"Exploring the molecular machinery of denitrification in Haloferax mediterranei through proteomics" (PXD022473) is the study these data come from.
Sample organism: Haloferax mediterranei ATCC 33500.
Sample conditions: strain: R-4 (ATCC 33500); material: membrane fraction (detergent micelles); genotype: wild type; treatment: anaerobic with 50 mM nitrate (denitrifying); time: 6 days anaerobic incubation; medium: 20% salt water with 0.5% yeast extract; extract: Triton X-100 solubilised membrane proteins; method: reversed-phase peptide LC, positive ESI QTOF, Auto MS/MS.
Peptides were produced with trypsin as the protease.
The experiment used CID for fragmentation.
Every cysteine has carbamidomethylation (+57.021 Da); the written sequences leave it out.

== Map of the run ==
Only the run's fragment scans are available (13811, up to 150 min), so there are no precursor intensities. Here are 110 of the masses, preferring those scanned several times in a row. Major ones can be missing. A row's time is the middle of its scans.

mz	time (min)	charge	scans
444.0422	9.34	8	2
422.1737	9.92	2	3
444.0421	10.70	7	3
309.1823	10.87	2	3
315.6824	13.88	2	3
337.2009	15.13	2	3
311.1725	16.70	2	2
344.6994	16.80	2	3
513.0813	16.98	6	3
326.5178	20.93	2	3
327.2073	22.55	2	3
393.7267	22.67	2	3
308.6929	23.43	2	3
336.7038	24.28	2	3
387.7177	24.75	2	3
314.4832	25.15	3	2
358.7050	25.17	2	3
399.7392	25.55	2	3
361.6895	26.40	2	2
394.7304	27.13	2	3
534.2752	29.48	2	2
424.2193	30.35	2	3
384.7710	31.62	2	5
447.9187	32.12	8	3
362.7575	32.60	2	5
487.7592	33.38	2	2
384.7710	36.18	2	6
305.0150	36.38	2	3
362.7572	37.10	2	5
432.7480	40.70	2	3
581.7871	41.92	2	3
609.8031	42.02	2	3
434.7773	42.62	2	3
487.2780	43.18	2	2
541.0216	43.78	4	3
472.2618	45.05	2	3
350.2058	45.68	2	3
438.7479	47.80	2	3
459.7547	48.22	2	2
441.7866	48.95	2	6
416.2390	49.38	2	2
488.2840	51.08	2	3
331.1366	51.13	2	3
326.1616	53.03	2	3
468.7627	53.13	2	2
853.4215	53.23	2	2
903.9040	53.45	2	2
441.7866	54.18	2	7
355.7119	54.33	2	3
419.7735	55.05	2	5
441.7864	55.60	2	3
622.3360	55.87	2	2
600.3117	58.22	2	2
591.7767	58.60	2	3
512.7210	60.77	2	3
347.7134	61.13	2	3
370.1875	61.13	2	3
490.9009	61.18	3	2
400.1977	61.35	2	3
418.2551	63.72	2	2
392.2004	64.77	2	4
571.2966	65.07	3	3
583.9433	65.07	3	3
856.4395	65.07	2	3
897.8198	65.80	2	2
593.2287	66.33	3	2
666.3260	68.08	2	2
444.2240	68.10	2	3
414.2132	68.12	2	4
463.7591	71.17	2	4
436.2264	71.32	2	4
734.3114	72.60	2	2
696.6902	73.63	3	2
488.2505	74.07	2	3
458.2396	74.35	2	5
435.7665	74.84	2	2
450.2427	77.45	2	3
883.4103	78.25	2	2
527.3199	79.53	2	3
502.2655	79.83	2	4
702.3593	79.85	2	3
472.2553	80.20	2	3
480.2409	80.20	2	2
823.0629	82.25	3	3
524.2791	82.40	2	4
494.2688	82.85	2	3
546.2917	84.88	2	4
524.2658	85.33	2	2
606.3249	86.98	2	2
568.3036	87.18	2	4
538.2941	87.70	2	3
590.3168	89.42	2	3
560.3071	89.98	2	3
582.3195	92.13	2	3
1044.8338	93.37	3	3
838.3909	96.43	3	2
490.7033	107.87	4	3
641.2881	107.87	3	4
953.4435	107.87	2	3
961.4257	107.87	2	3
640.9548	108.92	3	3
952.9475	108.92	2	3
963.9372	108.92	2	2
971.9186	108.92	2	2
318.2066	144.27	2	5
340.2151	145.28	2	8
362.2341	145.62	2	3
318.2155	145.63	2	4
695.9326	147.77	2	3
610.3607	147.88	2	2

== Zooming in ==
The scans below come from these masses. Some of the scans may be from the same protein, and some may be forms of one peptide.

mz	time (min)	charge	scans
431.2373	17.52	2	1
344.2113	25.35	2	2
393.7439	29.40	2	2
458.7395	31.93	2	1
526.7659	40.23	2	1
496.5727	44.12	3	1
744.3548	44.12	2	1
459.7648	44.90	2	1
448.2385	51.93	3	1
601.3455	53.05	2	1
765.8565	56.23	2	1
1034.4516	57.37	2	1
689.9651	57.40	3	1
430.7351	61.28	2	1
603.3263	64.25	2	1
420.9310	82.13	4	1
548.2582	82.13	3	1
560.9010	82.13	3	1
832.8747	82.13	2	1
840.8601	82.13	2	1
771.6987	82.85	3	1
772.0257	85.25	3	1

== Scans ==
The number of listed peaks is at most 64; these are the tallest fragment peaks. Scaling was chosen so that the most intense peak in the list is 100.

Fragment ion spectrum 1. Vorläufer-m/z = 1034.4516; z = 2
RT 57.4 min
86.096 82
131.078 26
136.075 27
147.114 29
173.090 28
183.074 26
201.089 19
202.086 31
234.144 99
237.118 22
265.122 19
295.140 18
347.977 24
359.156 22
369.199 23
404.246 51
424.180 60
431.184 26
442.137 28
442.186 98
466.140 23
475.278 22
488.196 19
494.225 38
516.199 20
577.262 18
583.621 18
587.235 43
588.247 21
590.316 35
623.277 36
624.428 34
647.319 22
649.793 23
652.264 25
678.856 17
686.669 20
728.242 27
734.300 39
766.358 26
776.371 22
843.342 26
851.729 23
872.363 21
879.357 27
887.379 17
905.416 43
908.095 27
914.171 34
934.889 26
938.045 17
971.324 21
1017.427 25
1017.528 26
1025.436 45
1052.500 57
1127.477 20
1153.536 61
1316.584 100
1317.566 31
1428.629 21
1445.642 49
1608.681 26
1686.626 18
Call: EAGTTYEYTFEEGDAGISK
Assignment confidence: 0.98
From: Halocyanin (petE, I3R2S6)
Ion assignments:
147.114: y1
234.144: y2
404.246: y4
475.278: y5
590.316: y6
776.371: y8
905.416: y9
1052.500: y10
1153.536: y11
577.262: y11++
1316.584: y12
1445.642: y13
1608.681: y14
201.089: b2
359.156: b4
623.277: b6
649.793: y12-H2O++
1428.629: y13-NH3
183.074: b2-H2O
442.186: b5-H2O
734.300: b7-H2O
173.090: a2
1025.436: precursor-H2O++
86.096: immonium L/I
136.075: immonium Y

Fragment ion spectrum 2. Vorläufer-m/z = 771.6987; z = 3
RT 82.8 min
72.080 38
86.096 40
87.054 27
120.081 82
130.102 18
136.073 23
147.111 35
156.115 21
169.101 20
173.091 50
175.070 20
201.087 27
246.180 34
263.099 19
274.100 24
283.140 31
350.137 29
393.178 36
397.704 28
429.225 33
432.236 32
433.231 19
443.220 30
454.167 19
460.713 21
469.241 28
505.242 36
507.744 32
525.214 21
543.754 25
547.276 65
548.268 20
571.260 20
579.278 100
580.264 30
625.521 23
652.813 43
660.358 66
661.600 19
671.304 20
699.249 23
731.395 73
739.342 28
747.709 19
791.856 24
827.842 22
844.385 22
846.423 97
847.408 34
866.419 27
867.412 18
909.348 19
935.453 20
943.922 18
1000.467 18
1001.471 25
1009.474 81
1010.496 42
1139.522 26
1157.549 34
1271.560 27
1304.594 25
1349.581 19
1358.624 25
Call: EALNDKNVASDFYDALDGEVK
Assignment confidence: 0.99
From: DNA-binding protein (HFX_0195, I3R126)
Ion assignments:
147.111: y1
246.180: y2
547.276: y5
660.358: y6
731.395: y7
846.423: y8
1009.474: y9
505.242: y9++
1271.560: y11
1358.624: y12
1000.467: y18++
201.087: b2
1157.549: b11
579.278: b11++
1304.594: b12
652.813: b12++
791.856: b14++
671.304: y12-NH3++
867.412: b8-NH3
469.241: b9-H2O++
1139.522: b11-H2O
173.091: a2
350.137: int. SDF
72.080: immonium V
86.096: immonium L/I
87.054: immonium N
120.081: immonium F
136.073: immonium Y

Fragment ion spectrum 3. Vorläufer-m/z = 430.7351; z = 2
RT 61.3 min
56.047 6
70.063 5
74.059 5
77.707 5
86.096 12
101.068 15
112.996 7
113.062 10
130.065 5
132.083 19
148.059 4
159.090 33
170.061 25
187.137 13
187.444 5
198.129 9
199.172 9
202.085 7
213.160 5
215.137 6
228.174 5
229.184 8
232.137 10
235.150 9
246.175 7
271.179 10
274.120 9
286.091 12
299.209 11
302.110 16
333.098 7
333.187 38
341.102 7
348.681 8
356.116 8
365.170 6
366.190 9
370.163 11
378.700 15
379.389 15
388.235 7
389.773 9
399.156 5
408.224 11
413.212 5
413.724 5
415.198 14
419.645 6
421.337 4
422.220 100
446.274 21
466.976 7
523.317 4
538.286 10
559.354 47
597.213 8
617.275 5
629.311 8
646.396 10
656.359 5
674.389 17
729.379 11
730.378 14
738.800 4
Call: WDLLTGR
Assignment confidence: 0.99
From: DUF3179 domain-containing protein (C439_02117, M0J5M0)
Ion assignments:
232.137: y2
333.187: y3
446.274: y4
559.354: y5
674.389: y6
302.110: b2
415.198: b3
271.179: y5-H2O++
274.120: a2
422.220: precursor-NH3++
215.137: int. LT
74.059: immonium T
86.096: immonium L/I
159.090: immonium W

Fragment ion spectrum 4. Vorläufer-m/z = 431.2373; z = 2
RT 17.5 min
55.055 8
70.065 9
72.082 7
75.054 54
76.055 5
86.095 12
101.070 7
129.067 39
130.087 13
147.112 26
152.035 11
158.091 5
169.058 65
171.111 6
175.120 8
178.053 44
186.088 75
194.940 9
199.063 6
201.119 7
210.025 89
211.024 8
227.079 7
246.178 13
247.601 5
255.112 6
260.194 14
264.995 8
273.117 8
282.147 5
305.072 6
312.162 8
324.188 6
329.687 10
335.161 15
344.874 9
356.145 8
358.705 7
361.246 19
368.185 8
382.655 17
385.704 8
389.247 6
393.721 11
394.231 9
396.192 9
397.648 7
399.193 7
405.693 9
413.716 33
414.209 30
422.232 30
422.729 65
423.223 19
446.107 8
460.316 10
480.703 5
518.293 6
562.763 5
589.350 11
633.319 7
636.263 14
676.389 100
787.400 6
Call: GQSEVTIK
Assignment confidence: 0.99
From: a variant or close relative of Halocyanin (petE, I3R2S6)
Ion assignments:
147.112: y1
260.194: y2
361.246: y3
460.316: y4
589.350: y5
676.389: y6
186.088: b2
273.117: b3
130.087: y1-NH3
329.687: y6-H2O++
393.721: y7-H2O++
169.058: b2-NH3
255.112: b3-H2O
158.091: a2
422.232: precursor-H2O++
422.729: precursor-NH3++
72.082: immonium V
86.095: immonium L/I
101.070: immonium Q

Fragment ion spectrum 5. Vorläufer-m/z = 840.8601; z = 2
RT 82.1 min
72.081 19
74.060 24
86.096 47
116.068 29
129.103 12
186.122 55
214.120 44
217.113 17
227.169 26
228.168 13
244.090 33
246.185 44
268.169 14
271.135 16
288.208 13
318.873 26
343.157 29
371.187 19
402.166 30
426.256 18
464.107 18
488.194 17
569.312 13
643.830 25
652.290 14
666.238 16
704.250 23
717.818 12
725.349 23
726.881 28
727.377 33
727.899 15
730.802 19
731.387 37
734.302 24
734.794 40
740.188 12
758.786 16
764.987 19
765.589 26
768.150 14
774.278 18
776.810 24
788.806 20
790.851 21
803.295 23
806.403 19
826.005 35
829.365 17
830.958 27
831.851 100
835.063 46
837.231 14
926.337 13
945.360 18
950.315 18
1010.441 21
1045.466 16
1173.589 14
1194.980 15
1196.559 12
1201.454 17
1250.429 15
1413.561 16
Call: none found

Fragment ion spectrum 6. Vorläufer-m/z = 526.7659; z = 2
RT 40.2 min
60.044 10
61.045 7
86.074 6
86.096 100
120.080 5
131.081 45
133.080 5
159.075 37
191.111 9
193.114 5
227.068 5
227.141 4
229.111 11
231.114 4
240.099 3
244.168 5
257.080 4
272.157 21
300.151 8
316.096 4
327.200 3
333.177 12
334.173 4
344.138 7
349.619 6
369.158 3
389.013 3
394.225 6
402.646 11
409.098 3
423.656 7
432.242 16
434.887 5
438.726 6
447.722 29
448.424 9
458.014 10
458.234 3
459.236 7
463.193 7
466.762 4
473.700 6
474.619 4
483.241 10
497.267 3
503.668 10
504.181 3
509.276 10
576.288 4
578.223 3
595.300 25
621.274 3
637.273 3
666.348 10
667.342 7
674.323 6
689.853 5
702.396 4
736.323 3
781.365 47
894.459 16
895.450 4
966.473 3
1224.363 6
Call: SAIDAYVEGK
Assignment confidence: 0.99
From: Ribulose bisphosphate carboxylase (rbcL, I3R375)
Ion assignments:
333.177: y3
432.242: y4
595.300: y5
666.348: y6
781.365: y7
894.459: y8
447.722: y8++
483.241: y9++
159.075: b2
272.157: b3
458.234: b5
621.274: b6
438.726: y8-H2O++
60.044: a1
131.081: a2
244.168: a3
300.151: int. AID
334.173: int. AYV
86.096: immonium L/I

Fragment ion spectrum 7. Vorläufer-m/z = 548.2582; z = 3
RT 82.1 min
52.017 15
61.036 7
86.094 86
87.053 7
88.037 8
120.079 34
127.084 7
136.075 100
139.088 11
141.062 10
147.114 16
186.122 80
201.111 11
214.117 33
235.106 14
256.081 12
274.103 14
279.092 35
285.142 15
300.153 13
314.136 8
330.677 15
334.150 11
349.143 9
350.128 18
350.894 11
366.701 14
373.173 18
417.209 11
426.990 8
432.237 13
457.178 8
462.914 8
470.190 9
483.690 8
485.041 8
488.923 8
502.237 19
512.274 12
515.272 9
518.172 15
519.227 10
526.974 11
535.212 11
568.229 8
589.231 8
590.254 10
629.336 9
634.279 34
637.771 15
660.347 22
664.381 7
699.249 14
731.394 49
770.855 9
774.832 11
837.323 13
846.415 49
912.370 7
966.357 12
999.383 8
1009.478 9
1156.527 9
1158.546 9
Relative to scan 2, this peptide measures about 670.32 Da lighter. The peaks in common include that scan's y1, y6, y7, y8 and y9. Shifted by that mass: that scan's b12 to 634.279 (b6 here).
Call: NVASDFYDALDGEVK
Assignment confidence: 0.99
From: DNA-binding protein (HFX_0195, I3R126)
Ion assignments:
147.114: y1
432.237: y4
660.347: y6
330.677: y6++
731.394: y7
846.415: y8
1009.478: y9
1156.527: y10
214.117: b2
634.279: b6
912.370: b8
470.190: b5-NH3
87.053: a1
186.122: a2
274.103: int. ASD
300.153: int. DAL
86.094: immonium L/I
120.079: immonium F
136.075: immonium Y

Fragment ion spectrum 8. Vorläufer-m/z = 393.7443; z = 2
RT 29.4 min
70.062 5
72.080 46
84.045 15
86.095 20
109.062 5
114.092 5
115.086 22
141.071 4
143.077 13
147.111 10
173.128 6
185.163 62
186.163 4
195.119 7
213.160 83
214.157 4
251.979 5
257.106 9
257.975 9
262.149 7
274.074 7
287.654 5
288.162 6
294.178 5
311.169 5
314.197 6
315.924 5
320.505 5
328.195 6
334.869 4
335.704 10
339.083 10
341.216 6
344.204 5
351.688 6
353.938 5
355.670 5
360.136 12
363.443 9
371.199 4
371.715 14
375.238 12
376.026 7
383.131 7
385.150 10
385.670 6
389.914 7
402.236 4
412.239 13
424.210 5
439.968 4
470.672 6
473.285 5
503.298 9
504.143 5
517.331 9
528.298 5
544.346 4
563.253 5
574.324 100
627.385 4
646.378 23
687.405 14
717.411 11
Call: VLAQISR
Assignment confidence: 0.95
From: Ribulose bisphosphate carboxylase (rbcL, I3R375)
Ion assignments:
262.149: y2
375.238: y3
503.298: y4
574.324: y5
687.405: y6
213.160: b2
335.704: y6-NH3++
185.163: a2
72.080: immonium V
84.045: immonium Q-NH3
86.095: immonium L/I

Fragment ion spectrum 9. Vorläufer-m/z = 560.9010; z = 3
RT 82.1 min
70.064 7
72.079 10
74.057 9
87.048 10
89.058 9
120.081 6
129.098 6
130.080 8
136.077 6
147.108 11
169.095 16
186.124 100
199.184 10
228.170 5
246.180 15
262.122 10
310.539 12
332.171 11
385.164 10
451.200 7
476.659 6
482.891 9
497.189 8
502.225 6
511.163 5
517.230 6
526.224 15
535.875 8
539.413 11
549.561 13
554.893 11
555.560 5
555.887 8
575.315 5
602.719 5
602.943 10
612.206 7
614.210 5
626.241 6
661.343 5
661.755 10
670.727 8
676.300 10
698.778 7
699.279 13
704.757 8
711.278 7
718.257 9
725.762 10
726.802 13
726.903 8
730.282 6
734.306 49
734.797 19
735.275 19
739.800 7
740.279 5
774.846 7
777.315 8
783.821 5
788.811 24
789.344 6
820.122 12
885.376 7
Call: unassigned

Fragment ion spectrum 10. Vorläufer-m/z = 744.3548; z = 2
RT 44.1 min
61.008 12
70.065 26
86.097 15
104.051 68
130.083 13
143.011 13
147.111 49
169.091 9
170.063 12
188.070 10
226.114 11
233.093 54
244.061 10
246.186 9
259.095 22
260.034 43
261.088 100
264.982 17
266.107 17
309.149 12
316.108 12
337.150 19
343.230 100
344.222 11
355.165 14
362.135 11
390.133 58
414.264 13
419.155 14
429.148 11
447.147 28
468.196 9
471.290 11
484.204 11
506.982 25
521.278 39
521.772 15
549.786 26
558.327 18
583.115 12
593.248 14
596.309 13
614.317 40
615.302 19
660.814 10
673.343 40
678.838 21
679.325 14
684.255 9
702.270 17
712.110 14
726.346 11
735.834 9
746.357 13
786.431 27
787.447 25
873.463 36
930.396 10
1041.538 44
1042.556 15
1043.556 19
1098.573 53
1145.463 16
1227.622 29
Call: MEEGPASLDSGAPVK
Assignment confidence: 0.99
From: Halocyanin (petE, I3R2S6)
Ion assignments:
147.111: y1
246.186: y2
343.230: y3
414.264: y4
471.290: y5
558.327: y6
673.343: y7
786.431: y8
873.463: y9
1041.538: y11
521.278: y11++
1098.573: y12
549.786: y12++
1227.622: y13
614.317: y13++
678.838: y14++
261.088: b2
390.133: b3
447.147: b4
702.270: b7
930.396: b9
1145.463: b12
130.083: y1-NH3
429.148: b4-H2O
684.255: b7-H2O
233.093: a2
362.135: a3
419.155: a4
735.834: precursor-NH3++
70.065: immonium P
86.097: immonium L/I
104.051: immonium M

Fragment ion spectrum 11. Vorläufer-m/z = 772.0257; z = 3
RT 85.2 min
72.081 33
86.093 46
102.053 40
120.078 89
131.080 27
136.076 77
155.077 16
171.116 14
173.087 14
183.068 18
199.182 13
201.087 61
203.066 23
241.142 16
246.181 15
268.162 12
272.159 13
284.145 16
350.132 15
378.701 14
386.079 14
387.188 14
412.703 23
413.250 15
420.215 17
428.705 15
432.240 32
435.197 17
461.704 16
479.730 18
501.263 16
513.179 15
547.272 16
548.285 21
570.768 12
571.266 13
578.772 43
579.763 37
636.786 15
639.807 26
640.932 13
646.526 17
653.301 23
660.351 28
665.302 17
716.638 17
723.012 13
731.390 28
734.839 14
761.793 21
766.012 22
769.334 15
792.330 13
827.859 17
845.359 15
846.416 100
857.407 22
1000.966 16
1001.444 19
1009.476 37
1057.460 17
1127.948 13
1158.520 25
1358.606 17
Relative to scan 2, the neutral mass is about 0.98 Da heavier. The peaks in common include scan 2's b2, y2, y5, y6, y7, y8, y9 and y12. Shifted by that mass, divided by the ion's charge: that scan's b11 to 1158.520, b11++ to 579.763, b12++ to 653.301, y18++ to 1000.966.
Call: EALN(+0.98)DKNVASDFYDALDGEVK
Assignment confidence: 0.65
Could also be: EALNDKN(+0.98)VASDFYDALDGEVK (0.30)
Same sequence; the site is what is uncertain.
From: DNA-binding protein (HFX_0195, I3R126)
Ion assignments, taking the likeliest candidate:
246.181: y2
432.240: y4
547.272: y5
660.351: y6
731.390: y7
846.416: y8
1009.476: y9
578.772: y10++
1358.606: y12
1000.966: y18++
201.087: b2
1158.520: b11
579.763: b11++
653.301: b12++
734.839: b13++
827.859: b15++
769.334: b7-NH3
570.768: b11-H2O++
102.053: a1
766.012: precursor-H2O+++
203.066: int. SD
350.132: int. SDF
413.250: int. KNVA
72.081: immonium V
136.076: immonium Y
571.266: b11-H2O++ 13C

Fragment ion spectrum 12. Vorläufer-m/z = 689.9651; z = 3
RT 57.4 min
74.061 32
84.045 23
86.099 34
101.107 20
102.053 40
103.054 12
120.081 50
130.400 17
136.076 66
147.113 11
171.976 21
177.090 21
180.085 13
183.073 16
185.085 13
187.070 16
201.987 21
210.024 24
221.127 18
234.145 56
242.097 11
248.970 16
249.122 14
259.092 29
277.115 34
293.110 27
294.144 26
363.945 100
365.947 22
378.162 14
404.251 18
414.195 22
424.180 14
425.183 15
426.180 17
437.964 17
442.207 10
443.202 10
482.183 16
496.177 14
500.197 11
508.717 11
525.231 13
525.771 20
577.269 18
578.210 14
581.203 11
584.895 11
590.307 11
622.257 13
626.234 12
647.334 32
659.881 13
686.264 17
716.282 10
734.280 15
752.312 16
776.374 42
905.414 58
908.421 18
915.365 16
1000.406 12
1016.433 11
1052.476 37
The same neutral mass as scan 1, at another charge and at about the same time. The peaks in common include scan 1's y1, y2, y4, y6, y8, y9, y10 and y11++.
Call: EAGTTYEYTFEEGDAGISK
Assignment confidence: 0.90
From: Halocyanin (petE, I3R2S6)
Ion assignments:
147.113: y1
74.061: y1++
234.145: y2
404.251: y4
590.307: y6
647.334: y7
776.374: y8
905.414: y9
1052.476: y10
577.269: y11++
752.312: b7
915.365: b8
1016.433: b9
183.073: b2-H2O
378.162: int. TFE
84.045: immonium E-H2O
86.099: immonium L/I
101.107: immonium K
120.081: immonium F
136.076: immonium Y

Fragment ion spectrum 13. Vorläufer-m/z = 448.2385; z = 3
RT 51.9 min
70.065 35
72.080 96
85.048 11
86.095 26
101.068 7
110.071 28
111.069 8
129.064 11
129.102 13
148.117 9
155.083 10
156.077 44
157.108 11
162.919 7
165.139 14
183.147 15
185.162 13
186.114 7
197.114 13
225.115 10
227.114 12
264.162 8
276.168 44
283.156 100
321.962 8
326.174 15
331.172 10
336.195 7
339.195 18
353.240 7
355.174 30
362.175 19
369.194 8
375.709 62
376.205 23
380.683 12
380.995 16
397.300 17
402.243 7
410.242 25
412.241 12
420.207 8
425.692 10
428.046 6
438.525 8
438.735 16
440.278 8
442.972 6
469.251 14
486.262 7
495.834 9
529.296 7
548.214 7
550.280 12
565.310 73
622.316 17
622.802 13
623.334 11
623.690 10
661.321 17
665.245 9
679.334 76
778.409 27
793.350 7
Call: ELHELGVPIQAH
Assignment confidence: 0.98
From: Halocyanin (petE, I3R2S6)
Ion assignments:
156.077: y1
227.114: y2
355.174: y3
565.310: y5
283.156: y5++
622.316: b5
679.334: b6
778.409: b7
661.321: b6-H2O
331.172: b6-H2O++
410.242: int. PIQA
70.065: immonium P
72.080: immonium V
86.095: immonium L/I
110.071: immonium H

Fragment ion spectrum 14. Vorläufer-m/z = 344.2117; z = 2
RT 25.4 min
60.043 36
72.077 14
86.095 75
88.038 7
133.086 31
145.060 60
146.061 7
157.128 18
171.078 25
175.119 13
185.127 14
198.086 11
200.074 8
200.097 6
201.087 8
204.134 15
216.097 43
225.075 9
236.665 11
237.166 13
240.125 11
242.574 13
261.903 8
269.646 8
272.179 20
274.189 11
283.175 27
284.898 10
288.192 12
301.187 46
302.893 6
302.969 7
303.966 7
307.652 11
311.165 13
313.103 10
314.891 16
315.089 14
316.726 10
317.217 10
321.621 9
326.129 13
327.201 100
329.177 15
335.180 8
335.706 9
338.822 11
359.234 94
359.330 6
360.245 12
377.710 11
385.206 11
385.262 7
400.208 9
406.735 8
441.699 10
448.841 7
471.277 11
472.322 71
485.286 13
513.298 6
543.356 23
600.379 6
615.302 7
Call: SGAIALR
Assignment confidence: 0.98
From: Ribulose bisphosphate carboxylase (rbcL, I3R375)
Ion assignments:
175.119: y1
359.234: y3
472.322: y4
236.665: y4++
543.356: y5
272.179: y5++
600.379: y6
145.060: b2
216.097: b3
329.177: b4
513.298: b6
198.086: b3-H2O
311.165: b4-H2O
301.187: a4
86.095: immonium L/I

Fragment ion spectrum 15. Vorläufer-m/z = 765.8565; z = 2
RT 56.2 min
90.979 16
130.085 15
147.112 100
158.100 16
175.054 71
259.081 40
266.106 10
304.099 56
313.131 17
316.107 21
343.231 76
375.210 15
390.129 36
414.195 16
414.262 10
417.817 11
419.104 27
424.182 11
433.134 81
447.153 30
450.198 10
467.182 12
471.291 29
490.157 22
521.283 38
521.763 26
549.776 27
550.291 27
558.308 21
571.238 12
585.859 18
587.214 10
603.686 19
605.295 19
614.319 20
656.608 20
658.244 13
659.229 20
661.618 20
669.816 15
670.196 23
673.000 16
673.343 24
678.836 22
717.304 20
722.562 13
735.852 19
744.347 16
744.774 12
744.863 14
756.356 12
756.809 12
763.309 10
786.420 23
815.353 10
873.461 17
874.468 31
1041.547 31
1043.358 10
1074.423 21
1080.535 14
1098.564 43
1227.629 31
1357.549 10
Relative to scan 10, the neutral mass is about 43.00 Da heavier. Recurring here: that scan's y8, y9, y11, y11++, y12, y13, y13++ and y14++. Moved by the same mass: that scan's b2 to 304.099, b3 to 433.134, b4 to 490.157.
Call: (+43.01)-MEEGPASLDSGAPVK
Assignment confidence: 0.90
From: Halocyanin (petE, I3R2S6)
Ion assignments:
147.112: y1
343.231: y3
414.262: y4
471.291: y5
673.343: y7
786.420: y8
873.461: y9
1041.547: y11
521.283: y11++
1098.564: y12
1227.629: y13
614.319: y13++
678.836: y14++
175.054: b1
304.099: b2
433.134: b3
490.157: b4
587.214: b5
658.244: b6
130.085: y1-NH3
605.295: y13-H2O++
669.816: y14-H2O++

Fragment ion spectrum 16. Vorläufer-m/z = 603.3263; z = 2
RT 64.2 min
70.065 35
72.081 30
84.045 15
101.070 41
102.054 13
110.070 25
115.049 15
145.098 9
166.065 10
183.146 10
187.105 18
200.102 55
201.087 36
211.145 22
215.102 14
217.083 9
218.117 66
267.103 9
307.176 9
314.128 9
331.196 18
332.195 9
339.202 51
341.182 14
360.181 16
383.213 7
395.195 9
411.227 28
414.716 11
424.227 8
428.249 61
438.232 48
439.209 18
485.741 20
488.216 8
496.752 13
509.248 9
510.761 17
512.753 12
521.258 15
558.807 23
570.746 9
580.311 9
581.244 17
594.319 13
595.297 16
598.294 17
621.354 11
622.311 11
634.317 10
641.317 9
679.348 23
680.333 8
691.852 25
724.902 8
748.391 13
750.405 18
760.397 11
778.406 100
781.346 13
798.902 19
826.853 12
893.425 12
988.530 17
Relative to scan 13, this peptide measures about 137.06 Da lighter. The peaks in common include scan 13's b5, b6 and b7. Shifted by that mass: that scan's y3 to 218.117 (y2 here), y5 to 428.249 (y4 here).
Call: ELHELGVPIQA
Assignment confidence: 0.98
From: Halocyanin (petE, I3R2S6)
Ion assignments:
218.117: y2
331.196: y3
428.249: y4
622.311: b5
679.348: b6
778.406: b7
438.232: b8++
988.530: b9
558.807: b10++
200.102: y2-H2O
201.087: y2-NH3
411.227: y4-NH3
760.397: b7-H2O
102.054: a1
594.319: precursor-H2O++
211.145: int. PI
339.202: int. PIQ
70.065: immonium P
72.081: immonium V
84.045: immonium E-H2O
101.070: immonium Q
110.070: immonium H

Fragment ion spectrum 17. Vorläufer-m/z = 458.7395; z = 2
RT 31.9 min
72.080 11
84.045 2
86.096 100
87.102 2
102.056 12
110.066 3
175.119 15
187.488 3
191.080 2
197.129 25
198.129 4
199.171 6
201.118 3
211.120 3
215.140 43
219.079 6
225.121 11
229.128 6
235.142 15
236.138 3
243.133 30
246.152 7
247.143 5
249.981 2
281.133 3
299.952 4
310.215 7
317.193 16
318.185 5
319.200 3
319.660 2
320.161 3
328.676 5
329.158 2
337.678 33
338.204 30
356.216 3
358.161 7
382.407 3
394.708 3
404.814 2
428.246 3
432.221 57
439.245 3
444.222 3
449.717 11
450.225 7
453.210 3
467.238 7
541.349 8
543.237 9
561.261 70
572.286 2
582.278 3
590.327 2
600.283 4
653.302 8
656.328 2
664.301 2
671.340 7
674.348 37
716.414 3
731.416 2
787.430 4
Call: ELLEDAAR
Assignment confidence: 0.99
From: DNA-binding protein (HFX_0195, I3R126)
Ion assignments:
175.119: y1
246.152: y2
317.193: y3
432.221: y4
561.261: y5
281.133: y5++
674.348: y6
337.678: y6++
787.430: y7
243.133: b2
356.216: b3
600.283: b5
229.128: y2-NH3
656.328: y6-H2O
328.676: y6-H2O++
329.158: y6-NH3++
225.121: b2-H2O
338.204: b3-H2O
582.278: b5-H2O
653.302: b6-H2O
102.056: a1
215.140: a2
450.225: precursor-NH3++
358.161: int. LED
84.045: immonium E-H2O
86.096: immonium L/I

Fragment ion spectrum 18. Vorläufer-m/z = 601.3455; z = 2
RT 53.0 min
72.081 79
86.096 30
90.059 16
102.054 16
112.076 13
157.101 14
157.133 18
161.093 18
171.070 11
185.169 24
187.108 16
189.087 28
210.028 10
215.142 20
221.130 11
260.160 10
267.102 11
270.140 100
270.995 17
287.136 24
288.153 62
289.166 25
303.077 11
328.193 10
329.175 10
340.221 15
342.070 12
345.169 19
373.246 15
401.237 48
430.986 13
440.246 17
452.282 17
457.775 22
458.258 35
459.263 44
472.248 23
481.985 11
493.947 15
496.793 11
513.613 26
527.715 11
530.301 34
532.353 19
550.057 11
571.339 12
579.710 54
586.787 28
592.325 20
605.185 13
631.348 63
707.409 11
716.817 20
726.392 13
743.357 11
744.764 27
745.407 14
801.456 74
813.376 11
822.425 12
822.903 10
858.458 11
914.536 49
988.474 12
Call: TSVIGITAGGVAR
Assignment confidence: 0.99
From: DUF3179 domain-containing protein (C439_02117, M0J5M0)
Ion assignments:
459.263: y5
530.301: y6
631.348: y7
801.456: y9
914.536: y10
457.775: y10++
189.087: b2
288.153: b3
401.237: b4
458.258: b5
571.339: b6
328.193: y3-NH3
270.140: b3-H2O
440.246: b5-H2O
161.093: a2
260.160: a3
187.108: int. SV
72.081: immonium V
86.096: immonium L/I

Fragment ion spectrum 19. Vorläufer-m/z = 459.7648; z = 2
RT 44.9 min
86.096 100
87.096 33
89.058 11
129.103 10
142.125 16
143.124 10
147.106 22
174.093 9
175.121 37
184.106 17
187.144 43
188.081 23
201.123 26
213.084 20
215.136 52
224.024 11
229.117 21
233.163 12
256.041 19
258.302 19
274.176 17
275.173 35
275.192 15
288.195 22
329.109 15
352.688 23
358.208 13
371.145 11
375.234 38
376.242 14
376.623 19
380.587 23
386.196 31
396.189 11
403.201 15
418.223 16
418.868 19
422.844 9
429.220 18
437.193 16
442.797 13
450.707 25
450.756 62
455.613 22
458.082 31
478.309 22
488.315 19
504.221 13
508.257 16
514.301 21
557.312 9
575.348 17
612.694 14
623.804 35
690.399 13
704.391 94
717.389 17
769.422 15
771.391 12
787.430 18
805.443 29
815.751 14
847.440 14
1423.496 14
Call: LTESLSLR
Assignment confidence: 0.99
From: Ribulose bisphosphate carboxylase (rbcL, I3R375)
Ion assignments:
175.121: y1
375.234: y3
488.315: y4
575.348: y5
704.391: y6
805.443: y7
215.136: b2
358.208: y3-NH3
787.430: y7-H2O
187.144: a2
450.756: precursor-H2O++
86.096: immonium L/I

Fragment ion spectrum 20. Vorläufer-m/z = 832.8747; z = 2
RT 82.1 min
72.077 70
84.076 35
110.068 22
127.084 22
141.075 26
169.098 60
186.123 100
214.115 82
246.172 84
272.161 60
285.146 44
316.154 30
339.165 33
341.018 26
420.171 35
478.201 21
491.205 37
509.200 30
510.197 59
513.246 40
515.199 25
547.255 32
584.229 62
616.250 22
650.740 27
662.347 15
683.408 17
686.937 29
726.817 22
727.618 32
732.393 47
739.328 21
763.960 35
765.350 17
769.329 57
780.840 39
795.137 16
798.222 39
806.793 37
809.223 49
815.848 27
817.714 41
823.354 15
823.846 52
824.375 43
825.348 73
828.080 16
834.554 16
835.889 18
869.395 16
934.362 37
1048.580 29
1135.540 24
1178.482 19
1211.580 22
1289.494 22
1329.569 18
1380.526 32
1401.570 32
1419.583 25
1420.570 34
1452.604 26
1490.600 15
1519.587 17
Call: none found

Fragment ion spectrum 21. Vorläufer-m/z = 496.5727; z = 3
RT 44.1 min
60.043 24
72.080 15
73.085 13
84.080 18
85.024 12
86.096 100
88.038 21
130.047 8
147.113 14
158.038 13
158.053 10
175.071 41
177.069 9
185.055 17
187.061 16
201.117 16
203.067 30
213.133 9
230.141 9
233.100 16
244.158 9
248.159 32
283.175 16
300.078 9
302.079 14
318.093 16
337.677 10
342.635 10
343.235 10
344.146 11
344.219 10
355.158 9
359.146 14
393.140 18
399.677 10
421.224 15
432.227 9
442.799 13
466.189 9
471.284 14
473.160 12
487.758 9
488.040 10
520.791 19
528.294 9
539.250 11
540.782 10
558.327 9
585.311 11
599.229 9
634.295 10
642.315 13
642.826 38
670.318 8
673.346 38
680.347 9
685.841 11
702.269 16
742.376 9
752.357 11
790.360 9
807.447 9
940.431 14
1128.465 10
The same neutral mass as scan 10, at another charge and at about the same time. Shared peaks include that scan's b7, y1, y3, y5, y6 and y7.
Call: MEEGPASLDSGAPVK
Assignment confidence: 0.90
From: Halocyanin (petE, I3R2S6)
Ion assignments:
147.113: y1
343.235: y3
471.284: y5
558.327: y6
673.346: y7
702.269: b7
540.782: y12-H2O++
670.318: y14-NH3++
355.158: int. EGPA
60.043: immonium S
72.080: immonium V
84.080: immonium K-NH3
86.096: immonium L/I
88.038: immonium D

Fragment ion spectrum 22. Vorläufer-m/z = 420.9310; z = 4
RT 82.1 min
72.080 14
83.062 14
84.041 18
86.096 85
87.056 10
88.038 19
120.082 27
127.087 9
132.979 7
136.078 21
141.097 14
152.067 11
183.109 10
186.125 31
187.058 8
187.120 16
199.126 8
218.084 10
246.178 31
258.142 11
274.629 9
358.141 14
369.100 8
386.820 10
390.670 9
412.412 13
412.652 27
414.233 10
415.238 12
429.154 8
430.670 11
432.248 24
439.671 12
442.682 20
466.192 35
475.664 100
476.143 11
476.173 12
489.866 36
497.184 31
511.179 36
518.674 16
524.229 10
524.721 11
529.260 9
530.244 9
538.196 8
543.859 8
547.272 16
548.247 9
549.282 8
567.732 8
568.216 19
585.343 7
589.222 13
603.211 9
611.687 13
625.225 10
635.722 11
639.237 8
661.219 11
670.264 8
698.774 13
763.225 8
Call: NVASDFYDALDGEVK + a calcium ion in place of two protons (+37.947 Da) (site open)
Assignment confidence: 0.40
From: DNA-binding protein (HFX_0195, I3R126), if the peptide is right
Ion assignments:
246.178: y2
432.248: y4
547.272: y5
442.682: y8++
524.229: y9++
698.774: y12++
414.233: y4-H2O
529.260: y5-H2O
530.244: y5-NH3
87.056: a1
186.125: a2
258.142: int. VAS
72.080: immonium V
86.096: immonium L/I
88.038: immonium D
120.082: immonium F
136.078: immonium Y

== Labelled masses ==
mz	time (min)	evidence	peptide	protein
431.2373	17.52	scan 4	GQSEVTIK	a variant or close relative of petE
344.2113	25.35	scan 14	SGAIALR	rbcL
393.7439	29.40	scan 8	VLAQISR	rbcL
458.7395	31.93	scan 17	ELLEDAAR	DNA-binding protein (I3R126)
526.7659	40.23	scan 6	SAIDAYVEGK	rbcL
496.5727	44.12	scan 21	MEEGPASLDSGAPVK	petE
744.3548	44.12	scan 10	MEEGPASLDSGAPVK	petE
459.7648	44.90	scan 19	LTESLSLR	rbcL
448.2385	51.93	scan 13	ELHELGVPIQAH	petE
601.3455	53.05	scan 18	TSVIGITAGGVAR	DUF3179 domain-containing protein (M0J5M0)
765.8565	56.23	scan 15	(+43.01)-MEEGPASLDSGAPVK	petE
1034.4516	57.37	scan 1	EAGTTYEYTFEEGDAGISK	petE
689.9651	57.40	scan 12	EAGTTYEYTFEEGDAGISK	petE
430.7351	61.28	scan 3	WDLLTGR	DUF3179 domain-containing protein (M0J5M0)
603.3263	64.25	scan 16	ELHELGVPIQA	petE
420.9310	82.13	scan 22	NVASDFYDALDGEVK + a calcium ion in place of two protons (+37.947 Da) (site open) (only a guess)	DNA-binding protein (I3R126), if the peptide is right
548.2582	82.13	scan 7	NVASDFYDALDGEVK	DNA-binding protein (I3R126)
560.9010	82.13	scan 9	unassigned	-
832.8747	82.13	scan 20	unassigned	-
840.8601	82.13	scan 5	unassigned	-
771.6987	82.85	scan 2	EALNDKNVASDFYDALDGEVK	DNA-binding protein (I3R126)
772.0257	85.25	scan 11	EALN(+0.98)DKNVASDFYDALDGEVK (site uncertain)	DNA-binding protein (I3R126)

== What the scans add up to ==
- Scans 1, 4, 10, 12, 13, 15, 16 and 21: 5 peptides of Halocyanin (petE, I3R2S6) or of its close relatives.
- Scans 2, 7, 11 and 17: 3 peptides of DNA-binding protein (HFX_0195, I3R126). These scans cover residues 12-40 of its 55 residues. Scan 22 may belong here too.
- Scans 3 and 18: 2 peptides of DUF3179 domain-containing protein (C439_02117, M0J5M0). These scans cover residues 283-295 and 355-361 of its 398 residues.
- Scans 6, 8, 14 and 19: 4 peptides of Ribulose bisphosphate carboxylase (rbcL, I3R375). These scans cover residues 208-215, 302-308 and 388-404 of its 429 residues.